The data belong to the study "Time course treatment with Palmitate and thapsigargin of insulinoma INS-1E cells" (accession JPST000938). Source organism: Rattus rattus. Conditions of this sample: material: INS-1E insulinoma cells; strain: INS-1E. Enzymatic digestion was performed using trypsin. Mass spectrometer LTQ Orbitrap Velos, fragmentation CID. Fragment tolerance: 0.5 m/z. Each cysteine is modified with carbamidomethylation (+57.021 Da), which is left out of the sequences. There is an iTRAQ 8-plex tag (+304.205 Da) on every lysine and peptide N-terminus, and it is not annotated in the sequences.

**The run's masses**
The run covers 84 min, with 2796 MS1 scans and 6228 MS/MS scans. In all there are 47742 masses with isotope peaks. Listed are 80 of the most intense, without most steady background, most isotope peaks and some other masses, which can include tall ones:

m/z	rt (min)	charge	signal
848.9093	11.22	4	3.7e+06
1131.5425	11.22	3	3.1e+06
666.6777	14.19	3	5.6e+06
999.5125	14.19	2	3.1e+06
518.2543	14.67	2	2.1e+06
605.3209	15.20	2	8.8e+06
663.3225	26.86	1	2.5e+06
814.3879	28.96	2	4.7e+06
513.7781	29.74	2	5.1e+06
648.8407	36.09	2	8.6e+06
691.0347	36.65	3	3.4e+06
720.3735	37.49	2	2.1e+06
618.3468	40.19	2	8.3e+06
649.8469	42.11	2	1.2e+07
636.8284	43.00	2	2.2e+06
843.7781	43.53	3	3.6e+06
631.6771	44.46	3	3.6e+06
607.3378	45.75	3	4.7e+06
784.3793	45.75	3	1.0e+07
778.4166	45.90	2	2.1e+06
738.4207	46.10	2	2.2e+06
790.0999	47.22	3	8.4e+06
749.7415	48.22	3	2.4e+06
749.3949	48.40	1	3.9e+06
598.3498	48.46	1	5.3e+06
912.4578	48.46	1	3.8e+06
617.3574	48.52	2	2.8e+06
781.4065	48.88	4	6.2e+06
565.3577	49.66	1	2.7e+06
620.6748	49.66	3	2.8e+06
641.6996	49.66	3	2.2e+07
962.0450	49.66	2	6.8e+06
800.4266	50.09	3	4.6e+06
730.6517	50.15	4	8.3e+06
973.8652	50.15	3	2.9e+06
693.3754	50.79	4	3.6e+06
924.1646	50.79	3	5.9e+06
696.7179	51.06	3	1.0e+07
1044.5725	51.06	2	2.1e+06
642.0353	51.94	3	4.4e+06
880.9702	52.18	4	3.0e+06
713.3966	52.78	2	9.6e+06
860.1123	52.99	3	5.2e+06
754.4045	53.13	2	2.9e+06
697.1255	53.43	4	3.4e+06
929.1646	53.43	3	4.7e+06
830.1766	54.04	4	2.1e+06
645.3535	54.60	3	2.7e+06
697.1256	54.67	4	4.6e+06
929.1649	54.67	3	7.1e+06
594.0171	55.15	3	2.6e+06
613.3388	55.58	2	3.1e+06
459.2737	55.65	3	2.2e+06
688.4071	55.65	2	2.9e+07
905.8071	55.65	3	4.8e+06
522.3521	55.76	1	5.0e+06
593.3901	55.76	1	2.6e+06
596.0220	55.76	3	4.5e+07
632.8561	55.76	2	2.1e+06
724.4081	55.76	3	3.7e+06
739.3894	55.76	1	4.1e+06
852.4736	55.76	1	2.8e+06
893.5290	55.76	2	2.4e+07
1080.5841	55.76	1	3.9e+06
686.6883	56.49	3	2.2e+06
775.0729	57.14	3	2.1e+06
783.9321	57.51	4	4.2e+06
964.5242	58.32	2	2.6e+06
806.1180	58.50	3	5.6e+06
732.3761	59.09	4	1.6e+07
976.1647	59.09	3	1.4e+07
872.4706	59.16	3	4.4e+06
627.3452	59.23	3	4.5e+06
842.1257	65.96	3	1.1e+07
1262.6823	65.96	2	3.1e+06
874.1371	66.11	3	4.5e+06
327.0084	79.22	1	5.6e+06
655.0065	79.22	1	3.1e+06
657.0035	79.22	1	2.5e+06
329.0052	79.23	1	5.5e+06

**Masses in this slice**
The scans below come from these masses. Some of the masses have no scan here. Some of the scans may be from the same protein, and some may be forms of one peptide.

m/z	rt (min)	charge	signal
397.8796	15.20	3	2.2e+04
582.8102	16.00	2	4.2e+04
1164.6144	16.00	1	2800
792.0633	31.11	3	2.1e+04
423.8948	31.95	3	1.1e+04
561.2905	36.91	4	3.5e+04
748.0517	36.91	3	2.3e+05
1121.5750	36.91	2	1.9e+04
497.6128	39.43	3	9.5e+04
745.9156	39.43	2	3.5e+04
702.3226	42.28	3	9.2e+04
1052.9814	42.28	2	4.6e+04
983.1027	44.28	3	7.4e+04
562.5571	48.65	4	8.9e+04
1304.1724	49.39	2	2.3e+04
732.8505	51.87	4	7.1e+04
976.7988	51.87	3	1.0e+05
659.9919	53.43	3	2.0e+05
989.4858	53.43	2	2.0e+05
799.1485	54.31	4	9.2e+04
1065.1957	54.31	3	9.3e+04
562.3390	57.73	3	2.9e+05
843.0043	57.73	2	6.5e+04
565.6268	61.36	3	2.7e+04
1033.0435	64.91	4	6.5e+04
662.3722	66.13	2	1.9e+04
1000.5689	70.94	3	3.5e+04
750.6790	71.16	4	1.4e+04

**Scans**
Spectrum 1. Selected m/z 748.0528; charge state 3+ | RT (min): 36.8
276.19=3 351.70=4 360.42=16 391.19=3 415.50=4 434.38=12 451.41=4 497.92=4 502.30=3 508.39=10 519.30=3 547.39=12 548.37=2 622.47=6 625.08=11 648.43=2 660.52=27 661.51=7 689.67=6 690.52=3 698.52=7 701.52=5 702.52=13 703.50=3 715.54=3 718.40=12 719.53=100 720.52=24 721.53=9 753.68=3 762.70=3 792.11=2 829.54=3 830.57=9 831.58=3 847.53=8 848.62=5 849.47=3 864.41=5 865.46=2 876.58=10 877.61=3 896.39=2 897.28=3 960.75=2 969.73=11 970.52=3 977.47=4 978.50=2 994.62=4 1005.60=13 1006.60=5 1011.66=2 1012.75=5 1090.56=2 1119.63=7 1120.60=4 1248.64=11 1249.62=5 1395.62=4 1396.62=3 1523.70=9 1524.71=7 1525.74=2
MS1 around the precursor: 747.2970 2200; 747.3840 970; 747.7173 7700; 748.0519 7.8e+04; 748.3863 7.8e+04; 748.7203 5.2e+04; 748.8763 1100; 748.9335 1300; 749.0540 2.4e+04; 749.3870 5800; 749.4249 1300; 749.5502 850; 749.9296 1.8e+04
Peak identities:
- 360.42: y4++
- 434.38: b1 or y1-NH3
- 451.41: y1
- 497.92: y6++
- 508.39: y2
- 519.30: a2
- 547.39: b2
- 548.37: b2 iso1
- 622.47: y3
- 625.08: b8++
- 660.52: b3
- 661.51: b3 iso1
- 698.52: b9++
- 701.52: y4-H2O
- 702.52: y4-NH3
- 703.50: y4-NH3 iso1
- 719.53: y4
- 720.52: y4 iso1
- 792.11: y11++
- 829.54: y5-H2O
- 830.57: y5-NH3
- 831.58: y5-NH3 iso1
- 847.53: y5
- 876.58: b5
- 877.61: b5 iso1
- 994.62: y6
- 1005.60: b6
- 1006.60: b6 iso1
- 1119.63: b7
- 1120.60: b7 iso1
- 1248.64: b8
- 1249.62: b8 iso1
- 1395.62: b9
- 1396.62: b9 iso1
- 1523.70: b10
- 1524.71: b10 iso1
Best match: EILSEENEM[Oxidation]QPNGK
Confidence in the match: 0.99
Runners-up: nothing close
From: Long-chain-fatty-acid--CoA ligase 4 (Acsl4, O35547, Rattus norvegicus)

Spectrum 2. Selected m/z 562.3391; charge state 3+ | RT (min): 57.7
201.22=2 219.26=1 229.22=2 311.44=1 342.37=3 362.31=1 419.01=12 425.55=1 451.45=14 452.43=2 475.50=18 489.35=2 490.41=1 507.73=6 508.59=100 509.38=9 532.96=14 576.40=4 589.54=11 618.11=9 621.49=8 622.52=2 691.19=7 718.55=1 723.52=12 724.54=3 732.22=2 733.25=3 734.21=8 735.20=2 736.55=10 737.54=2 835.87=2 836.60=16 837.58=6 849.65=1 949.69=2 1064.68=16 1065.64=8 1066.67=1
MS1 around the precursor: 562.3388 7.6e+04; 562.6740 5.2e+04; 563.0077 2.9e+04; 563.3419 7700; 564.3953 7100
Peak identities:
- 362.31: b1
- 419.01: b5++
- 451.45: y1
- 452.43: y1 iso1
- 475.50: b6++
- 508.59: y2
- 532.96: b7++
- 576.40: b3
- 589.54: b8++
- 618.11: b9++
- 621.49: y3
- 622.52: y3 iso1
- 723.52: b4
- 724.54: b4 iso1
- 736.55: y4
- 737.54: y4 iso1
- 836.60: b5
- 837.58: b5 iso1
- 849.65: y5
- 949.69: b6
- 1064.68: b7
- 1065.64: b7 iso1
Best match: GDVFLLDLGK
Confidence in the match: 0.99
Runners-up: nothing close
From: Villin-1 (Vil1, A6JVU7, Rattus norvegicus)

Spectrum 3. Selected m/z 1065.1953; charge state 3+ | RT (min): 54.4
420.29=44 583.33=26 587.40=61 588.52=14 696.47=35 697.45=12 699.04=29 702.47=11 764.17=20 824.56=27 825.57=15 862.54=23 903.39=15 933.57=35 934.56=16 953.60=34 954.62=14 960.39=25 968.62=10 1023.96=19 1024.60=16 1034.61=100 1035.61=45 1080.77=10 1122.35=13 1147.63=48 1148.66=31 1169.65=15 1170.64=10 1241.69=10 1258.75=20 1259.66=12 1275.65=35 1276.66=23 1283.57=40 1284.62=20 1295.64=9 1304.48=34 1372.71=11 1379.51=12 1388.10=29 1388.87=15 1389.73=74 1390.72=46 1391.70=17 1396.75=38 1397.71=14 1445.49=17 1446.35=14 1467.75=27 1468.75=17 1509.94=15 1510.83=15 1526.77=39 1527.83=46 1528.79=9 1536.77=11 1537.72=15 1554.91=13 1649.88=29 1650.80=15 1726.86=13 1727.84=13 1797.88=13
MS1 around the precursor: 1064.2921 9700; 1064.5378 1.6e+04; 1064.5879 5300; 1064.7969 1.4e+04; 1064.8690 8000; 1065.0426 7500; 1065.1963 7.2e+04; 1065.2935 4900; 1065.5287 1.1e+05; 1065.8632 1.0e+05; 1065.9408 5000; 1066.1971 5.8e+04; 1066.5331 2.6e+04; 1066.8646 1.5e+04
Peak identities:
- 420.29: b1
- 583.33: b2
- 587.40: y5
- 588.52: y5 iso1
- 696.47: b3
- 697.45: b3 iso1
- 699.04: b9++
- 702.47: y6
- 764.17: y13++
- 824.56: b4
- 825.57: b4 iso1
- 862.54: y7
- 903.39: b13++
- 933.57: y8
- 934.56: y8 iso1
- 953.60: b5
- 954.62: b5 iso1
- 960.39: b14++
- 1023.96: b15++
- 1034.61: y9
- 1035.61: y9 iso1
- 1080.77: b16++
- 1122.35: b17-H2O++
- 1147.63: y10
- 1148.66: y10 iso1
- 1169.65: b7
- 1170.64: b7 iso1
- 1258.75: y11-NH3
- 1259.66: y11-NH3 iso1
- 1275.65: y11
- 1276.66: y11 iso1
- 1283.57: b8
- 1284.62: b8 iso1
- 1304.48: b20++
- 1372.71: y12-NH3
- 1388.10: y24++
- 1389.73: y12
- 1390.72: y12 iso1
- 1396.75: b9
- 1397.71: b9 iso1
- 1467.75: b10
- 1468.75: b10 iso1
- 1526.77: y13
- 1527.83: y13 iso1
- 1536.77: b11-H2O
- 1537.72: b11-NH3
- 1554.91: b11
- 1649.88: b12-H2O
- 1650.80: b12-H2O iso1
- 1726.86: y15
- 1727.84: y15 iso1
- 1797.88: y16
Best match: DYIQESENIASLHNQITACDAVLER
Confidence in the match: 0.99
Runners-up: nothing close
From: Vacuolar protein sorting-associated protein 52 homolog (Vps52, O55166, Rattus norvegicus)

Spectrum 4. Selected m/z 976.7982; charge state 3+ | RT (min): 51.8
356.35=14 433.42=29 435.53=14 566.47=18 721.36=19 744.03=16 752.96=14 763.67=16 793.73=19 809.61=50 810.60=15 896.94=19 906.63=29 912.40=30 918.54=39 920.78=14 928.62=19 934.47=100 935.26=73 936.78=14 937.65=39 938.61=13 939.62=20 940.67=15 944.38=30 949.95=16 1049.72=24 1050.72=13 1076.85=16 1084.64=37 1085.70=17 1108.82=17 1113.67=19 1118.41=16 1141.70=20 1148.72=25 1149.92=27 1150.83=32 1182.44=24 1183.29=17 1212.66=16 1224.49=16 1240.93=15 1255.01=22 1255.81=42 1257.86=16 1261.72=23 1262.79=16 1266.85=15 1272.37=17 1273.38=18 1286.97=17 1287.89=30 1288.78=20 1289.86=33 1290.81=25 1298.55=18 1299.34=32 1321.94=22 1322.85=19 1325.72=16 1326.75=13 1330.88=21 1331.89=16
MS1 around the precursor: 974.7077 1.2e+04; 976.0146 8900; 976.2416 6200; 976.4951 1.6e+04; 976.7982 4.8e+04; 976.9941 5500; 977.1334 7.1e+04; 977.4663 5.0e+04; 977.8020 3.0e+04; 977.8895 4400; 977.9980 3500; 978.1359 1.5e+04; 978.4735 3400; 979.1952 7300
Peak identities:
- 356.35: y3
- 433.42: b1
- 435.53: y7++
- 566.47: y5
- 763.67: y13++
- 793.73: b11-H2O++
- 809.61: b4
- 810.60: b4 iso1
- 937.65: b5
- 938.61: b5 iso1
- 1084.64: b6
- 1085.70: b6 iso1
- 1108.82: b16++
- 1113.67: y9
- 1118.41: y19++
- 1141.70: b7
- 1182.44: b17++
- 1212.66: y10
- 1321.94: b20-H2O++
- 1325.72: y11
- 1326.75: y11 iso1
- 1330.88: b20++
Best match: QCTDQFGM[Oxidation]DTVLVEDRM[Oxidation]PLSHL
Confidence in the match: 0.99
Runners-up: nothing close
From: FAM20 C-terminal domain-containing protein (Fam20b, A6ID16, Rattus norvegicus)

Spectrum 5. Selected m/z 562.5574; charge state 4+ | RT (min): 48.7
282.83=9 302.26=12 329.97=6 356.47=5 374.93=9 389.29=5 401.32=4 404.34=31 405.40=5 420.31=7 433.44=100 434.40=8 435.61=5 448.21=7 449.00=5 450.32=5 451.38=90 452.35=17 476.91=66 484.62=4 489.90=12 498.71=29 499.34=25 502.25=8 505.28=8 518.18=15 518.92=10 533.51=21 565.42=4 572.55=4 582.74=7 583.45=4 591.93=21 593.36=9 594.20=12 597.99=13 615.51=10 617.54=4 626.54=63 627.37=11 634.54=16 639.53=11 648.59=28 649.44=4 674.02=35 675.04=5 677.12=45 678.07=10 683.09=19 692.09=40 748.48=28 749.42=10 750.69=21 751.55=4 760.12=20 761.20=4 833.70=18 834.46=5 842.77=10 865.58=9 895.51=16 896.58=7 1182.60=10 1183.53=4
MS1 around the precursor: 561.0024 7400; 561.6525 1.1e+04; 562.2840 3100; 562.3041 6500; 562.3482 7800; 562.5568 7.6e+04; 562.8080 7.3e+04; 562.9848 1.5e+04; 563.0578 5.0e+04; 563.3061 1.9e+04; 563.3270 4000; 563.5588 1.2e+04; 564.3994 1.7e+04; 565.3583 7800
Peak identities:
- 282.83: y2++
- 356.47: y3++
- 374.93: b5++
- 404.34: b1
- 405.40: b1 iso1
- 433.44: y5++ or y1-H2O
- 451.38: y1
- 452.35: y1 iso1
- 476.91: y6++
- 505.28: b2
- 533.51: y7++
- 591.93: b9++
- 597.99: y8++
- 617.54: y9-H2O++
- 626.54: y9++
- 639.53: b10-H2O++
- 648.59: b10++
- 677.12: y10++
- 683.09: b11-H2O++
- 692.09: b11++
- 748.48: b5
- 749.42: b5 iso1
- 750.69: y11++
- 760.12: b13-H2O++
- 833.70: b14-H2O++
- 842.77: b14++
- 865.58: y5
- 895.51: b6
- 896.58: b6 iso1
- 1182.60: b9
- 1183.53: b9 iso1
Best match: VTN[Deamidated]GAFTGEISPGM[Oxidation]IK
Confidence in the match: 0.50
Runners-up: VTN[Deamidated]GAFTGEISP[Oxidation]GMIK [0.45]
The doubt is over which residue is modified.
From: Triosephosphate isomerase (Tpi1, P48500, Rattus norvegicus)

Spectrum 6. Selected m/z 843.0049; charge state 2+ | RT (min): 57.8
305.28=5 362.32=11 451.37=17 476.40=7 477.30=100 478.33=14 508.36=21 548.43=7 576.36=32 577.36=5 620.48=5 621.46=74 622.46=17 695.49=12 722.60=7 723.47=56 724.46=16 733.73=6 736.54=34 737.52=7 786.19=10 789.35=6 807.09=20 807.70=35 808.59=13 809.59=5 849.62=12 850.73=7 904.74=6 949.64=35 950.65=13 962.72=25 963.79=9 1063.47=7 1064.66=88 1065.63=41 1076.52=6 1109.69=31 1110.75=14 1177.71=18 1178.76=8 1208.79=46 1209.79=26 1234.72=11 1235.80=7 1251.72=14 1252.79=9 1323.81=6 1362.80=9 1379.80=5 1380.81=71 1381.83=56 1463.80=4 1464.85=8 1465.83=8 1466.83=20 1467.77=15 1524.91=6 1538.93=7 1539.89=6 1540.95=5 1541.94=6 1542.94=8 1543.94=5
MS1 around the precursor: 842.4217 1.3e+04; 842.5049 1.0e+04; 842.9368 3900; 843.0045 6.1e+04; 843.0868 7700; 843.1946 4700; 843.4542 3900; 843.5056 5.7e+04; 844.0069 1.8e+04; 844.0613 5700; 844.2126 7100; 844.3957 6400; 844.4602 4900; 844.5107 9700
Same neutral mass as scan 2, at another charge and at about the same time. Shared peaks include that scan's b4, b6, b7, y1, y2, y3, y4 and y5.
Peak identities:
- 362.32: b1
- 451.37: y1
- 477.30: b2
- 478.33: b2 iso1
- 508.36: y2
- 548.43: a3
- 576.36: b3
- 577.36: b3 iso1
- 621.46: y3
- 622.46: y3 iso1
- 695.49: a4
- 723.47: b4
- 724.46: b4 iso1
- 736.54: y4
- 737.52: y4 iso1
- 849.62: y5
- 850.73: y5 iso1
- 949.64: b6
- 950.65: b6 iso1
- 962.72: y6
- 963.79: y6 iso1
- 1064.66: b7
- 1065.63: b7 iso1
- 1109.69: y7
- 1110.75: y7 iso1
- 1177.71: b8
- 1178.76: b8 iso1
- 1208.79: y8
- 1209.79: y8 iso1
- 1234.72: b9
- 1235.80: b9 iso1
- 1323.81: y9
Best match: GDVFLLDLGK
Confidence in the match: 0.99
Runners-up: nothing close
From: Villin-1 (Vil1, A6JVU7, Rattus norvegicus)

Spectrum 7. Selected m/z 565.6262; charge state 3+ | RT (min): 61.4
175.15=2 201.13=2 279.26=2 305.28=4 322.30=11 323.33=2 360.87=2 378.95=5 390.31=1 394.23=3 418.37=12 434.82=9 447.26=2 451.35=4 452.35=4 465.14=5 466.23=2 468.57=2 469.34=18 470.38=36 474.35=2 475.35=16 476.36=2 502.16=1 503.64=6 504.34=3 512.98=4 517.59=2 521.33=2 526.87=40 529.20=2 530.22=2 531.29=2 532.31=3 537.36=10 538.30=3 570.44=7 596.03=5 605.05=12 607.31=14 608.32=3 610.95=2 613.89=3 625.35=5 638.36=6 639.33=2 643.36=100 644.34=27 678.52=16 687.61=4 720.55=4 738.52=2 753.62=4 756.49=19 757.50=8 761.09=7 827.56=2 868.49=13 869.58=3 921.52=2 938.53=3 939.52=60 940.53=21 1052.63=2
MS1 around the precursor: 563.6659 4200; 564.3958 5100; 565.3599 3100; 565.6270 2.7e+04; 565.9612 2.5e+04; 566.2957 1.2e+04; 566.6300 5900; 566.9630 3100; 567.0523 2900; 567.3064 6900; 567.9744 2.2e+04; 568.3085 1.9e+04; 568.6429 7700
Peak identities:
- 175.15: y1
- 305.28: y2-NH3
- 322.30: y2
- 378.95: y6++
- 434.82: b5++
- 451.35: y3-H2O
- 469.34: y3
- 470.38: b6++
- 475.35: b2
- 476.36: b2 iso1
- 526.87: b7++
- 529.20: y9++
- 570.44: b8++
- 605.05: b9-H2O++
- 610.95: y10++
- 613.89: b9++
- 625.35: y5-H2O
- 638.36: b3
- 639.33: b3 iso1
- 643.36: y5
- 644.34: y5 iso1
- 678.52: b10-H2O++
- 687.61: b10++
- 756.49: y6
- 757.50: y6 iso1
- 761.09: b11++
- 827.56: y7
- 868.49: b5
- 869.58: b5 iso1
- 939.52: b6
- 940.53: b6 iso1
- 1052.63: b7
Best match: GIYDDAISSFFR
Confidence in the match: 0.99
Runners-up: nothing close
From: Tubulin, epsilon 1 (Tube1, D3ZRL5, Rattus norvegicus)

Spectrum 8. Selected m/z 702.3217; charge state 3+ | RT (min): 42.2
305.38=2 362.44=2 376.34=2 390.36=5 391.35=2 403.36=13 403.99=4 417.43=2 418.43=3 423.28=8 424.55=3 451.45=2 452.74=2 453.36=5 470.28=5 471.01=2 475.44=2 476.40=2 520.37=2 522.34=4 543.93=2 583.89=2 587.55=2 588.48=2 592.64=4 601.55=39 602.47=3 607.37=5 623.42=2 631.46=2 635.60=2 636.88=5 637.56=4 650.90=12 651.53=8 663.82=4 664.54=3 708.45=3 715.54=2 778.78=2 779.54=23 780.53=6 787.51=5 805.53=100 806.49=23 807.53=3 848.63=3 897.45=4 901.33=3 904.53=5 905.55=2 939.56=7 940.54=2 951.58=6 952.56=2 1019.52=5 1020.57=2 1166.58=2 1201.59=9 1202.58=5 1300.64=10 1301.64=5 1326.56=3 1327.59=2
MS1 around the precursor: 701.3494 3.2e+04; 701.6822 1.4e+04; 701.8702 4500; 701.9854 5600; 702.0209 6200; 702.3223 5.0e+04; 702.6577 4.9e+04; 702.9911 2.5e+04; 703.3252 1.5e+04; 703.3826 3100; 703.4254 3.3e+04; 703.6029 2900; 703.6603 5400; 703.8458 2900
Peak identities:
- 403.36: y7++
- 452.74: y8++
- 476.40: b2
- 520.37: y4
- 601.55: b8++
- 607.37: y5
- 623.42: b3
- 650.90: b9++
- 663.82: y11++
- 708.45: y6
- 779.54: b5
- 780.53: b5 iso1
- 787.51: y7-H2O
- 805.53: y7
- 806.49: y7 iso1
- 904.53: y8
- 905.55: y8 iso1
- 939.56: b6
- 940.54: b6 iso1
- 1019.52: y9
- 1020.57: y9 iso1
- 1166.58: y10
- 1201.59: b8
- 1202.58: b8 iso1
- 1300.64: b9
- 1301.64: b9 iso1
- 1326.56: y11
- 1327.59: y11 iso1
Best match: GNM[Oxidation]GVCFDVPTSESER
Confidence in the match: 0.99
Runners-up: nothing close
From: RNA helicase (Ddx50, D3ZG48, Rattus norvegicus)

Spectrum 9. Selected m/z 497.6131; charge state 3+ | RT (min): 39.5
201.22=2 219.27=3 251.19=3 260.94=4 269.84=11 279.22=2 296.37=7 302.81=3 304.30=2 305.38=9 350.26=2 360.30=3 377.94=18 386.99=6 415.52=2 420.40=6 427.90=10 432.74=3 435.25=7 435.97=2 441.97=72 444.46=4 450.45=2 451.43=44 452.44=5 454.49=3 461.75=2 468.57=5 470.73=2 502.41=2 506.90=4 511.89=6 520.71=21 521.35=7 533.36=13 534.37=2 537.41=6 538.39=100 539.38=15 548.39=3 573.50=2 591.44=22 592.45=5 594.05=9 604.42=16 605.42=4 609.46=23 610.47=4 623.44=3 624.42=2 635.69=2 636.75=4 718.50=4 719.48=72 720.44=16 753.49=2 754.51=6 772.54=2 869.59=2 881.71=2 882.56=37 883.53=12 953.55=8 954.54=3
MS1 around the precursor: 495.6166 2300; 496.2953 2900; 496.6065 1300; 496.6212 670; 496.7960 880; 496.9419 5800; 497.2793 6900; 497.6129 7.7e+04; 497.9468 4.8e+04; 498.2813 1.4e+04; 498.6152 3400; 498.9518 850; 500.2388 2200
Peak identities:
- 269.84: y2++
- 305.38: y3++
- 360.30: b4++
- 377.94: y4-H2O++
- 386.99: y4++
- 420.40: b1
- 441.97: b5++
- 444.46: y5++
- 451.43: y1
- 452.44: y1 iso1
- 520.71: b7++
- 533.36: b2
- 534.37: b2 iso1
- 538.39: y2
- 539.38: y2 iso1
- 591.44: y3-H2O
- 604.42: b3
- 605.42: b3 iso1
- 609.46: y3
- 610.47: y3 iso1
- 719.48: b4
- 720.44: b4 iso1
- 754.51: y4-H2O
- 772.54: y4
- 882.56: b5
- 883.53: b5 iso1
- 953.55: b6
- 954.54: b6 iso1
Best match: DLADYASK
Confidence in the match: 0.99
Runners-up: nothing close
From: Ubiquitin conjugation factor E4 A (Ube4a, Q6P7A2, Rattus norvegicus)

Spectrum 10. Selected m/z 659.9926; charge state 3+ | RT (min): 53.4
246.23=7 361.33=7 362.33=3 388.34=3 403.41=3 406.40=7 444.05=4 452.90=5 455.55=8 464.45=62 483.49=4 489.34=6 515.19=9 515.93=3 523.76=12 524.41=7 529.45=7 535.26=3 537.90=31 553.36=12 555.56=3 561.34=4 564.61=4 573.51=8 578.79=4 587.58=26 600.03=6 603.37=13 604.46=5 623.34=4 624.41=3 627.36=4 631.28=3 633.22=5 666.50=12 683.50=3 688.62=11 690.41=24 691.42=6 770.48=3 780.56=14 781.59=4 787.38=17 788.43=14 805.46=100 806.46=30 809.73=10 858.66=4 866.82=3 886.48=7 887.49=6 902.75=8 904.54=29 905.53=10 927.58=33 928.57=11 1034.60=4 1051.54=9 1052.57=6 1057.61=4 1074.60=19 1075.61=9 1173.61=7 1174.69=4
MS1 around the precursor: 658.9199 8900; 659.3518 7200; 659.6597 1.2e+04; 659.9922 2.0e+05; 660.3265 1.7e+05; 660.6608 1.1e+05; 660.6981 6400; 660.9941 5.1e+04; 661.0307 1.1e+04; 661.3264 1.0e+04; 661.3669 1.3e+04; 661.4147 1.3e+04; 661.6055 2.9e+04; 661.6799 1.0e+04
Peak identities:
- 246.23: y2
- 361.33: y3
- 403.41: y7++
- 406.40: b1
- 452.90: y8++
- 464.45: b5++
- 489.34: y4
- 537.90: b6++
- 553.36: b2
- 587.58: b7++
- 600.03: y10++
- 603.37: y5
- 604.46: y5 iso1
- 666.50: b3
- 688.62: b9++
- 690.41: y6
- 691.42: y6 iso1
- 780.56: b4
- 781.59: b4 iso1
- 805.46: y7
- 806.46: y7 iso1
- 809.73: b11++
- 886.48: y8-H2O
- 902.75: b13++
- 904.54: y8
- 905.53: y8 iso1
- 927.58: b5
- 928.57: b5 iso1
- 1051.54: y9
- 1052.57: y9 iso1
- 1057.61: b6-NH3
- 1074.60: b6
- 1075.61: b6 iso1
- 1173.61: b7
- 1174.69: b7 iso1
Best match: TFLNM[Oxidation]FVDSNQDAR
Confidence in the match: 0.99
Runners-up: nothing close
From: Mediator of RNA polymerase II transcription subunit 14 (Med14, D4A020, Rattus norvegicus)

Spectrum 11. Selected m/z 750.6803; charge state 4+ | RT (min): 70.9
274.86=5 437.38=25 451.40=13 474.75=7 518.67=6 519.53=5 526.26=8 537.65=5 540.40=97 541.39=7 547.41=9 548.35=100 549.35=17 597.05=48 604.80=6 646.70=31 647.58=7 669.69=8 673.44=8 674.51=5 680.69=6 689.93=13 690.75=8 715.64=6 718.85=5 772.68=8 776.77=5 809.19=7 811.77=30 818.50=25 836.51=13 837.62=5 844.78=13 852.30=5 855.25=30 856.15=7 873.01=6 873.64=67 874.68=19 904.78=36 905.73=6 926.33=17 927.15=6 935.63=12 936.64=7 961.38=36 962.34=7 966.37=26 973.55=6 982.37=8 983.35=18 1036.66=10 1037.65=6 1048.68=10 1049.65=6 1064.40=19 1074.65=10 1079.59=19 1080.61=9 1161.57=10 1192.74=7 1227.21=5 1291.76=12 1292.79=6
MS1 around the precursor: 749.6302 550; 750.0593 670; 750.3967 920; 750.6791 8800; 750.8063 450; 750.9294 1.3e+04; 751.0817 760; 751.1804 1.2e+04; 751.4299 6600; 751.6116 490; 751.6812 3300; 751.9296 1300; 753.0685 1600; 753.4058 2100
Peak identities:
- 274.86: y2++
- 437.38: y5++
- 451.40: y1
- 540.40: b7++
- 547.41: b2-H2O
- 548.35: y2
- 549.35: y2 iso1
- 597.05: b8++
- 646.70: b9++
- 689.93: b10++
- 811.77: y11++
- 844.78: b13++
- 852.30: b5
- 855.25: y12++
- 873.64: y5
- 874.68: y5 iso1
- 904.78: y13++
- 926.33: b14++
- 961.38: y14++
- 966.37: b6
- 973.55: b15-H2O++
- 1036.66: y6
- 1037.65: y6 iso1
- 1064.40: b16++
- 1074.65: y16++
- 1079.59: b7
- 1080.61: b7 iso1
- 1192.74: b8
- 1291.76: b9 or y20++
Best match: IM[Oxidation]DATNILVSPLVYLYPDIPK
Confidence in the match: 0.99
Runners-up: nothing close
From: Signal transducer and activator of transcription 3 (Stat3, P52631, Rattus norvegicus)

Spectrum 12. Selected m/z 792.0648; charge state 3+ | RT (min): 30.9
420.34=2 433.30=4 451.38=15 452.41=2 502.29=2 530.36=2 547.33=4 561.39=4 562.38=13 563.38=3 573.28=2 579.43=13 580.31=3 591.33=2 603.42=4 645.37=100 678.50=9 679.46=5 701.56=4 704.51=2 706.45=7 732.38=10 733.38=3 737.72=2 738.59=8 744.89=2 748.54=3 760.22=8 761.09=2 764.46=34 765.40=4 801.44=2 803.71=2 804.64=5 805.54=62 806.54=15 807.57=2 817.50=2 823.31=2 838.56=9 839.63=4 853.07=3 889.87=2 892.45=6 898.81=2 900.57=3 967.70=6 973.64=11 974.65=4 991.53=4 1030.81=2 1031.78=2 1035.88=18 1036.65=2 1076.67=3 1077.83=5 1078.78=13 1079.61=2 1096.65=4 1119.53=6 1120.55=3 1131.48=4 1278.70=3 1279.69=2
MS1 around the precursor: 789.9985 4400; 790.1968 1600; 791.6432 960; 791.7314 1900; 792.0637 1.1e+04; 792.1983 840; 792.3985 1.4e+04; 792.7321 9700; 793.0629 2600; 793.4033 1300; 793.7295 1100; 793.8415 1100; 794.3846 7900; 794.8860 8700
Peak identities:
- 433.30: b1
- 451.38: y1
- 452.41: y1 iso1
- 561.39: y2-H2O
- 562.38: y2-NH3
- 579.43: y2
- 580.31: y2 iso1
- 591.33: b3
- 678.50: y3
- 679.46: y3 iso1
- 701.56: y9++
- 704.51: b11++
- 706.45: b4
- 760.22: b12-H2O++
- 805.54: b5
- 806.54: b5 iso1
- 838.56: y4
- 839.63: y4 iso1
- 892.45: y13++
- 967.70: y5
- 973.64: b7
- 974.65: b7 iso1
- 1096.65: y6
- 1278.70: b10
- 1279.69: b10 iso1
Best match: QSADVPAGTM[Oxidation]EECVQK
Confidence in the match: 0.99
Runners-up: nothing close
From: DnaJ homolog subfamily C member 24 (Dnajc24, F1M2S2, Rattus norvegicus)

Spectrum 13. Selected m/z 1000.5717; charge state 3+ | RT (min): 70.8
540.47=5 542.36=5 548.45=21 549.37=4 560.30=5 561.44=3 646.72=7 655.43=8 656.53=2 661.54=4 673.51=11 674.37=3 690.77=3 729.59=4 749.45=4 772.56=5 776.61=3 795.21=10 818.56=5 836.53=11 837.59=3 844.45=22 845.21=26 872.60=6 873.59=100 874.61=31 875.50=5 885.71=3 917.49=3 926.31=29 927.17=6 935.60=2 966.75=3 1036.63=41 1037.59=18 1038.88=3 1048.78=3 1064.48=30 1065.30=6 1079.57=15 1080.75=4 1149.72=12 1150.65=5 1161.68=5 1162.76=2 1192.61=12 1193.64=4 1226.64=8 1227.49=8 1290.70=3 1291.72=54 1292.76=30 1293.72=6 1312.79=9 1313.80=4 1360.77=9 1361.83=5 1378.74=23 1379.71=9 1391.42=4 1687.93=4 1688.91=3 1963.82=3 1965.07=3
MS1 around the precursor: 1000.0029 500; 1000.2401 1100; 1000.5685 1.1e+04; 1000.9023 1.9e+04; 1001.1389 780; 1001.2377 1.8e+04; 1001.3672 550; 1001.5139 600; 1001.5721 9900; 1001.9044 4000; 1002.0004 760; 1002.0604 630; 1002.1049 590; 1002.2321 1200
The same neutral mass as scan 11, at another charge and at about the same time. Shared peaks include that scan's b7, b8, b13++, b14++, b16++, y2, y5 and y6.
Peak identities:
- 548.45: y2
- 549.37: y2 iso1
- 661.54: y3
- 729.59: b11-H2O++
- 776.61: y4
- 795.21: b12++
- 844.45: b13++
- 873.59: y5
- 874.61: y5 iso1
- 926.31: b14++
- 1036.63: y6
- 1037.59: y6 iso1
- 1064.48: b16++
- 1079.57: b7
- 1080.75: b7 iso1
- 1149.72: y7
- 1150.65: y7 iso1
- 1192.61: b8
- 1193.64: b8 iso1
- 1226.64: b19++
- 1291.72: b9 or y20++
- 1312.79: y8
- 1313.80: y8 iso1
- 1360.77: b10-H2O
- 1361.83: b10-H2O iso1
- 1378.74: b10
- 1379.71: b10 iso1
- 1687.93: b13
- 1688.91: b13 iso1
Best match: IM[Oxidation]DATNILVSPLVYLYPDIPK
Confidence in the match: 0.99
Runners-up: nothing close
From: Signal transducer and activator of transcription 3 (Stat3, P52631, Rattus norvegicus)

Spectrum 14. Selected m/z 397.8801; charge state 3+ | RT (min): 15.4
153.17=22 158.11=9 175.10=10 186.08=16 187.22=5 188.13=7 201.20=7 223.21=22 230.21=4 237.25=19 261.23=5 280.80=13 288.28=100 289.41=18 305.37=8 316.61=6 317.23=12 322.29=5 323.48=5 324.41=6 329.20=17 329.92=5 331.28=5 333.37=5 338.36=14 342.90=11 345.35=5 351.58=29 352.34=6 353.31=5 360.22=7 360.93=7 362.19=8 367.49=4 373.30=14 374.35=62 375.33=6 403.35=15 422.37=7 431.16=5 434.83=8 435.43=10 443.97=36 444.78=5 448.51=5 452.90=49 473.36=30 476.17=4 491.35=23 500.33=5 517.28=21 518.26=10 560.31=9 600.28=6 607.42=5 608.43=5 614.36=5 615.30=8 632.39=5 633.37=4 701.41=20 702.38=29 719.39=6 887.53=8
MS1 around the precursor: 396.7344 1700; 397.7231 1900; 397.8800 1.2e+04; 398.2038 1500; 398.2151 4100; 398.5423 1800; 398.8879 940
Peak identities:
- 158.11: y1-NH3
- 175.10: y1
- 288.28: y2
- 316.61: y5++
- 329.20: b4-H2O++
- 338.36: b4++
- 360.22: y6++
- 374.35: b1
- 375.33: b1 iso1
- 403.35: y3
- 443.97: b6-H2O++
- 452.90: b6++
- 473.36: b2
- 517.28: y4
- 518.26: y4 iso1
- 560.31: b3
- 615.30: y5-NH3
- 632.39: y5
- 702.38: y6-NH3
- 719.39: y6
Best match: S[Dehydrated]VSDNDIR
Confidence in the match: 0.70
Runners-up: SVS[Dehydrated]DNDIR [0.15]
The doubt is over which residue is modified.
From: Transitional endoplasmic reticulum ATPase (Vcp, P46462, Rattus norvegicus)

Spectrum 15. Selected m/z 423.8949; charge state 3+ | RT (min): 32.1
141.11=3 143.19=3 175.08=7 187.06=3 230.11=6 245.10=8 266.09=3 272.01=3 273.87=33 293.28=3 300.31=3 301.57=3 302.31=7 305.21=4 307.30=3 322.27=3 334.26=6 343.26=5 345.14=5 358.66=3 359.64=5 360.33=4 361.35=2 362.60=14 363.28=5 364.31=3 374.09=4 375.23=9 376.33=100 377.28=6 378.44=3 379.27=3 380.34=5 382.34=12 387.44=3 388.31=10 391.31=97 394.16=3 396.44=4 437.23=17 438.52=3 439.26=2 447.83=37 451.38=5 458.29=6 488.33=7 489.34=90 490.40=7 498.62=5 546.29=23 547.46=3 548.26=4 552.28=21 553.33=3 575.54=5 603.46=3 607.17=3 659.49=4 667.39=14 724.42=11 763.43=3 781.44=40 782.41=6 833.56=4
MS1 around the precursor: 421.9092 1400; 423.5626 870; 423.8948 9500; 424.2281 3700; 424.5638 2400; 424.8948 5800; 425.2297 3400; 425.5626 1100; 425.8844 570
Peak identities:
- 175.08: y1
- 245.10: b2++
- 273.87: b3++ or y2
- 334.26: y5++
- 362.60: y6++
- 376.33: b1
- 377.28: b1 iso1
- 382.34: y7-H2O++
- 391.31: y7++
- 437.23: y3
- 447.83: y8++
- 489.34: b2
- 490.40: b2 iso1
- 546.29: b3
- 547.46: b3 iso1
- 552.28: y4
- 553.33: y4 iso1
- 603.46: b4
- 667.39: y5
- 724.42: y6
- 781.44: y7
- 782.41: y7 iso1
- 833.56: b6
Best match: AIGGDDYVR
Confidence in the match: 0.99
Runners-up: nothing close
From: Prenylcysteine oxidase 1 (Pcyox1, Q99ML5, Rattus norvegicus)

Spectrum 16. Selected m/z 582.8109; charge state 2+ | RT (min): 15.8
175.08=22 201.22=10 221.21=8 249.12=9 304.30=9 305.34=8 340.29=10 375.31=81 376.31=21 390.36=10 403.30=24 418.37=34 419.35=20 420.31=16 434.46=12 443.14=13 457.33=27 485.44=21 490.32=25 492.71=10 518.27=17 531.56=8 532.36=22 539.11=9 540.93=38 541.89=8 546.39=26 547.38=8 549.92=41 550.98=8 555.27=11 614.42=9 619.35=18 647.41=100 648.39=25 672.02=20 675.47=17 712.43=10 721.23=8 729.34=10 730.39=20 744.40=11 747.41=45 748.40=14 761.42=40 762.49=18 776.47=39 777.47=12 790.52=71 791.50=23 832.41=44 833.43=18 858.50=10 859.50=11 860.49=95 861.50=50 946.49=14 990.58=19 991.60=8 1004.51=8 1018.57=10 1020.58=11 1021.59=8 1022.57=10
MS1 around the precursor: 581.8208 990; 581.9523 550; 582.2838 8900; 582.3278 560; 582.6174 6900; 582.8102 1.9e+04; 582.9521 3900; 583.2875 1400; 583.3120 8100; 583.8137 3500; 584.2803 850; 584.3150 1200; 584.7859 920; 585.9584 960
Peak identities:
- 175.08: y1
- 304.30: y2
- 375.31: y3
- 376.31: y3 iso1
- 390.36: a1
- 418.37: b1
- 490.32: y4
- 546.39: b2
- 547.38: b2 iso1
- 619.35: y5
- 647.41: a3
- 675.47: b3
- 729.34: y6-H2O
- 730.39: y6-NH3
- 747.41: y6
- 748.40: y6 iso1
- 790.52: b4
- 791.50: b4 iso1
- 990.58: b6
- 991.60: b6 iso1
Best match: LQEDAER
Confidence in the match: 0.99
Runners-up: nothing close
From: Guanine nucleotide-binding protein G(t) subunit alpha-3 (Gnat3, P29348, Rattus norvegicus)

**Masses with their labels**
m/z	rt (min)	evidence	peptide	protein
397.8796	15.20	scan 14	S[Dehydrated]VSDNDIR (site uncertain)	Vcp
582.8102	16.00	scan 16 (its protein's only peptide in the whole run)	LQEDAER	Gnat3 (rests on one peptide)
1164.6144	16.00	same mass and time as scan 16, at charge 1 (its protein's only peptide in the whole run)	LQEDAER	Gnat3 (rests on one peptide)
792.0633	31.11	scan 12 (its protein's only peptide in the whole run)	QSADVPAGTM[Oxidation]EECVQK	Dnajc24 (rests on one peptide)
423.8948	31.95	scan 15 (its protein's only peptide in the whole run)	AIGGDDYVR	Pcyox1 (rests on one peptide)
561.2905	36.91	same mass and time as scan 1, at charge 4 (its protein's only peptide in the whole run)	EILSEENEM[Oxidation]QPNGK	Acsl4 (rests on one peptide)
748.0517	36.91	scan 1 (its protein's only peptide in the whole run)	EILSEENEM[Oxidation]QPNGK	Acsl4 (rests on one peptide)
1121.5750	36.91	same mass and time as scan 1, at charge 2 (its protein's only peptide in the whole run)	EILSEENEM[Oxidation]QPNGK	Acsl4 (rests on one peptide)
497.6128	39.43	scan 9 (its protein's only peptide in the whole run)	DLADYASK	Ube4a (rests on one peptide)
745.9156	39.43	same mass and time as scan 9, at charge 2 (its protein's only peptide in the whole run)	DLADYASK	Ube4a (rests on one peptide)
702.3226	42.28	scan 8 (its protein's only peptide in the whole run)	GNM[Oxidation]GVCFDVPTSESER	Ddx50 (rests on one peptide)
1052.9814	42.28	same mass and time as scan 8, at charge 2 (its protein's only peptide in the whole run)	GNM[Oxidation]GVCFDVPTSESER	Ddx50 (rests on one peptide)
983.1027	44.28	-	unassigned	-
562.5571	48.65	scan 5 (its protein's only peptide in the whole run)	VTN[Deamidated]GAFTGEISPGM[Oxidation]IK (site uncertain)	Tpi1 (rests on one peptide)
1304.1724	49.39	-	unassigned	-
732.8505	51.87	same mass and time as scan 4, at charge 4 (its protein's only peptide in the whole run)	QCTDQFGM[Oxidation]DTVLVEDRM[Oxidation]PLSHL	Fam20b (rests on one peptide)
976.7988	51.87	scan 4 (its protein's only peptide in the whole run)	QCTDQFGM[Oxidation]DTVLVEDRM[Oxidation]PLSHL	Fam20b (rests on one peptide)
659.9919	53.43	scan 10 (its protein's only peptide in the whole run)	TFLNM[Oxidation]FVDSNQDAR	Med14 (rests on one peptide)
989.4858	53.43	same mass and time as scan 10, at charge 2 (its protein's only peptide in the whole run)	TFLNM[Oxidation]FVDSNQDAR	Med14 (rests on one peptide)
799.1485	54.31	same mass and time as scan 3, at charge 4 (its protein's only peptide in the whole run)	DYIQESENIASLHNQITACDAVLER	Vps52 (rests on one peptide)
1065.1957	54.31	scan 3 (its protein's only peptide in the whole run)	DYIQESENIASLHNQITACDAVLER	Vps52 (rests on one peptide)
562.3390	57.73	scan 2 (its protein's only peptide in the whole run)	GDVFLLDLGK	Vil1 (rests on one peptide)
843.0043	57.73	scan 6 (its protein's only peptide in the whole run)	GDVFLLDLGK	Vil1 (rests on one peptide)
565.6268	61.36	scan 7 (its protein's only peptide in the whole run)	GIYDDAISSFFR	Tube1 (rests on one peptide)
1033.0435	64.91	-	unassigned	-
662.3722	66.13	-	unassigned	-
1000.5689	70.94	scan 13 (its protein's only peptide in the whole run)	IM[Oxidation]DATNILVSPLVYLYPDIPK	Stat3 (rests on one peptide)
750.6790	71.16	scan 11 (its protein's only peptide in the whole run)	IM[Oxidation]DATNILVSPLVYLYPDIPK	Stat3 (rests on one peptide)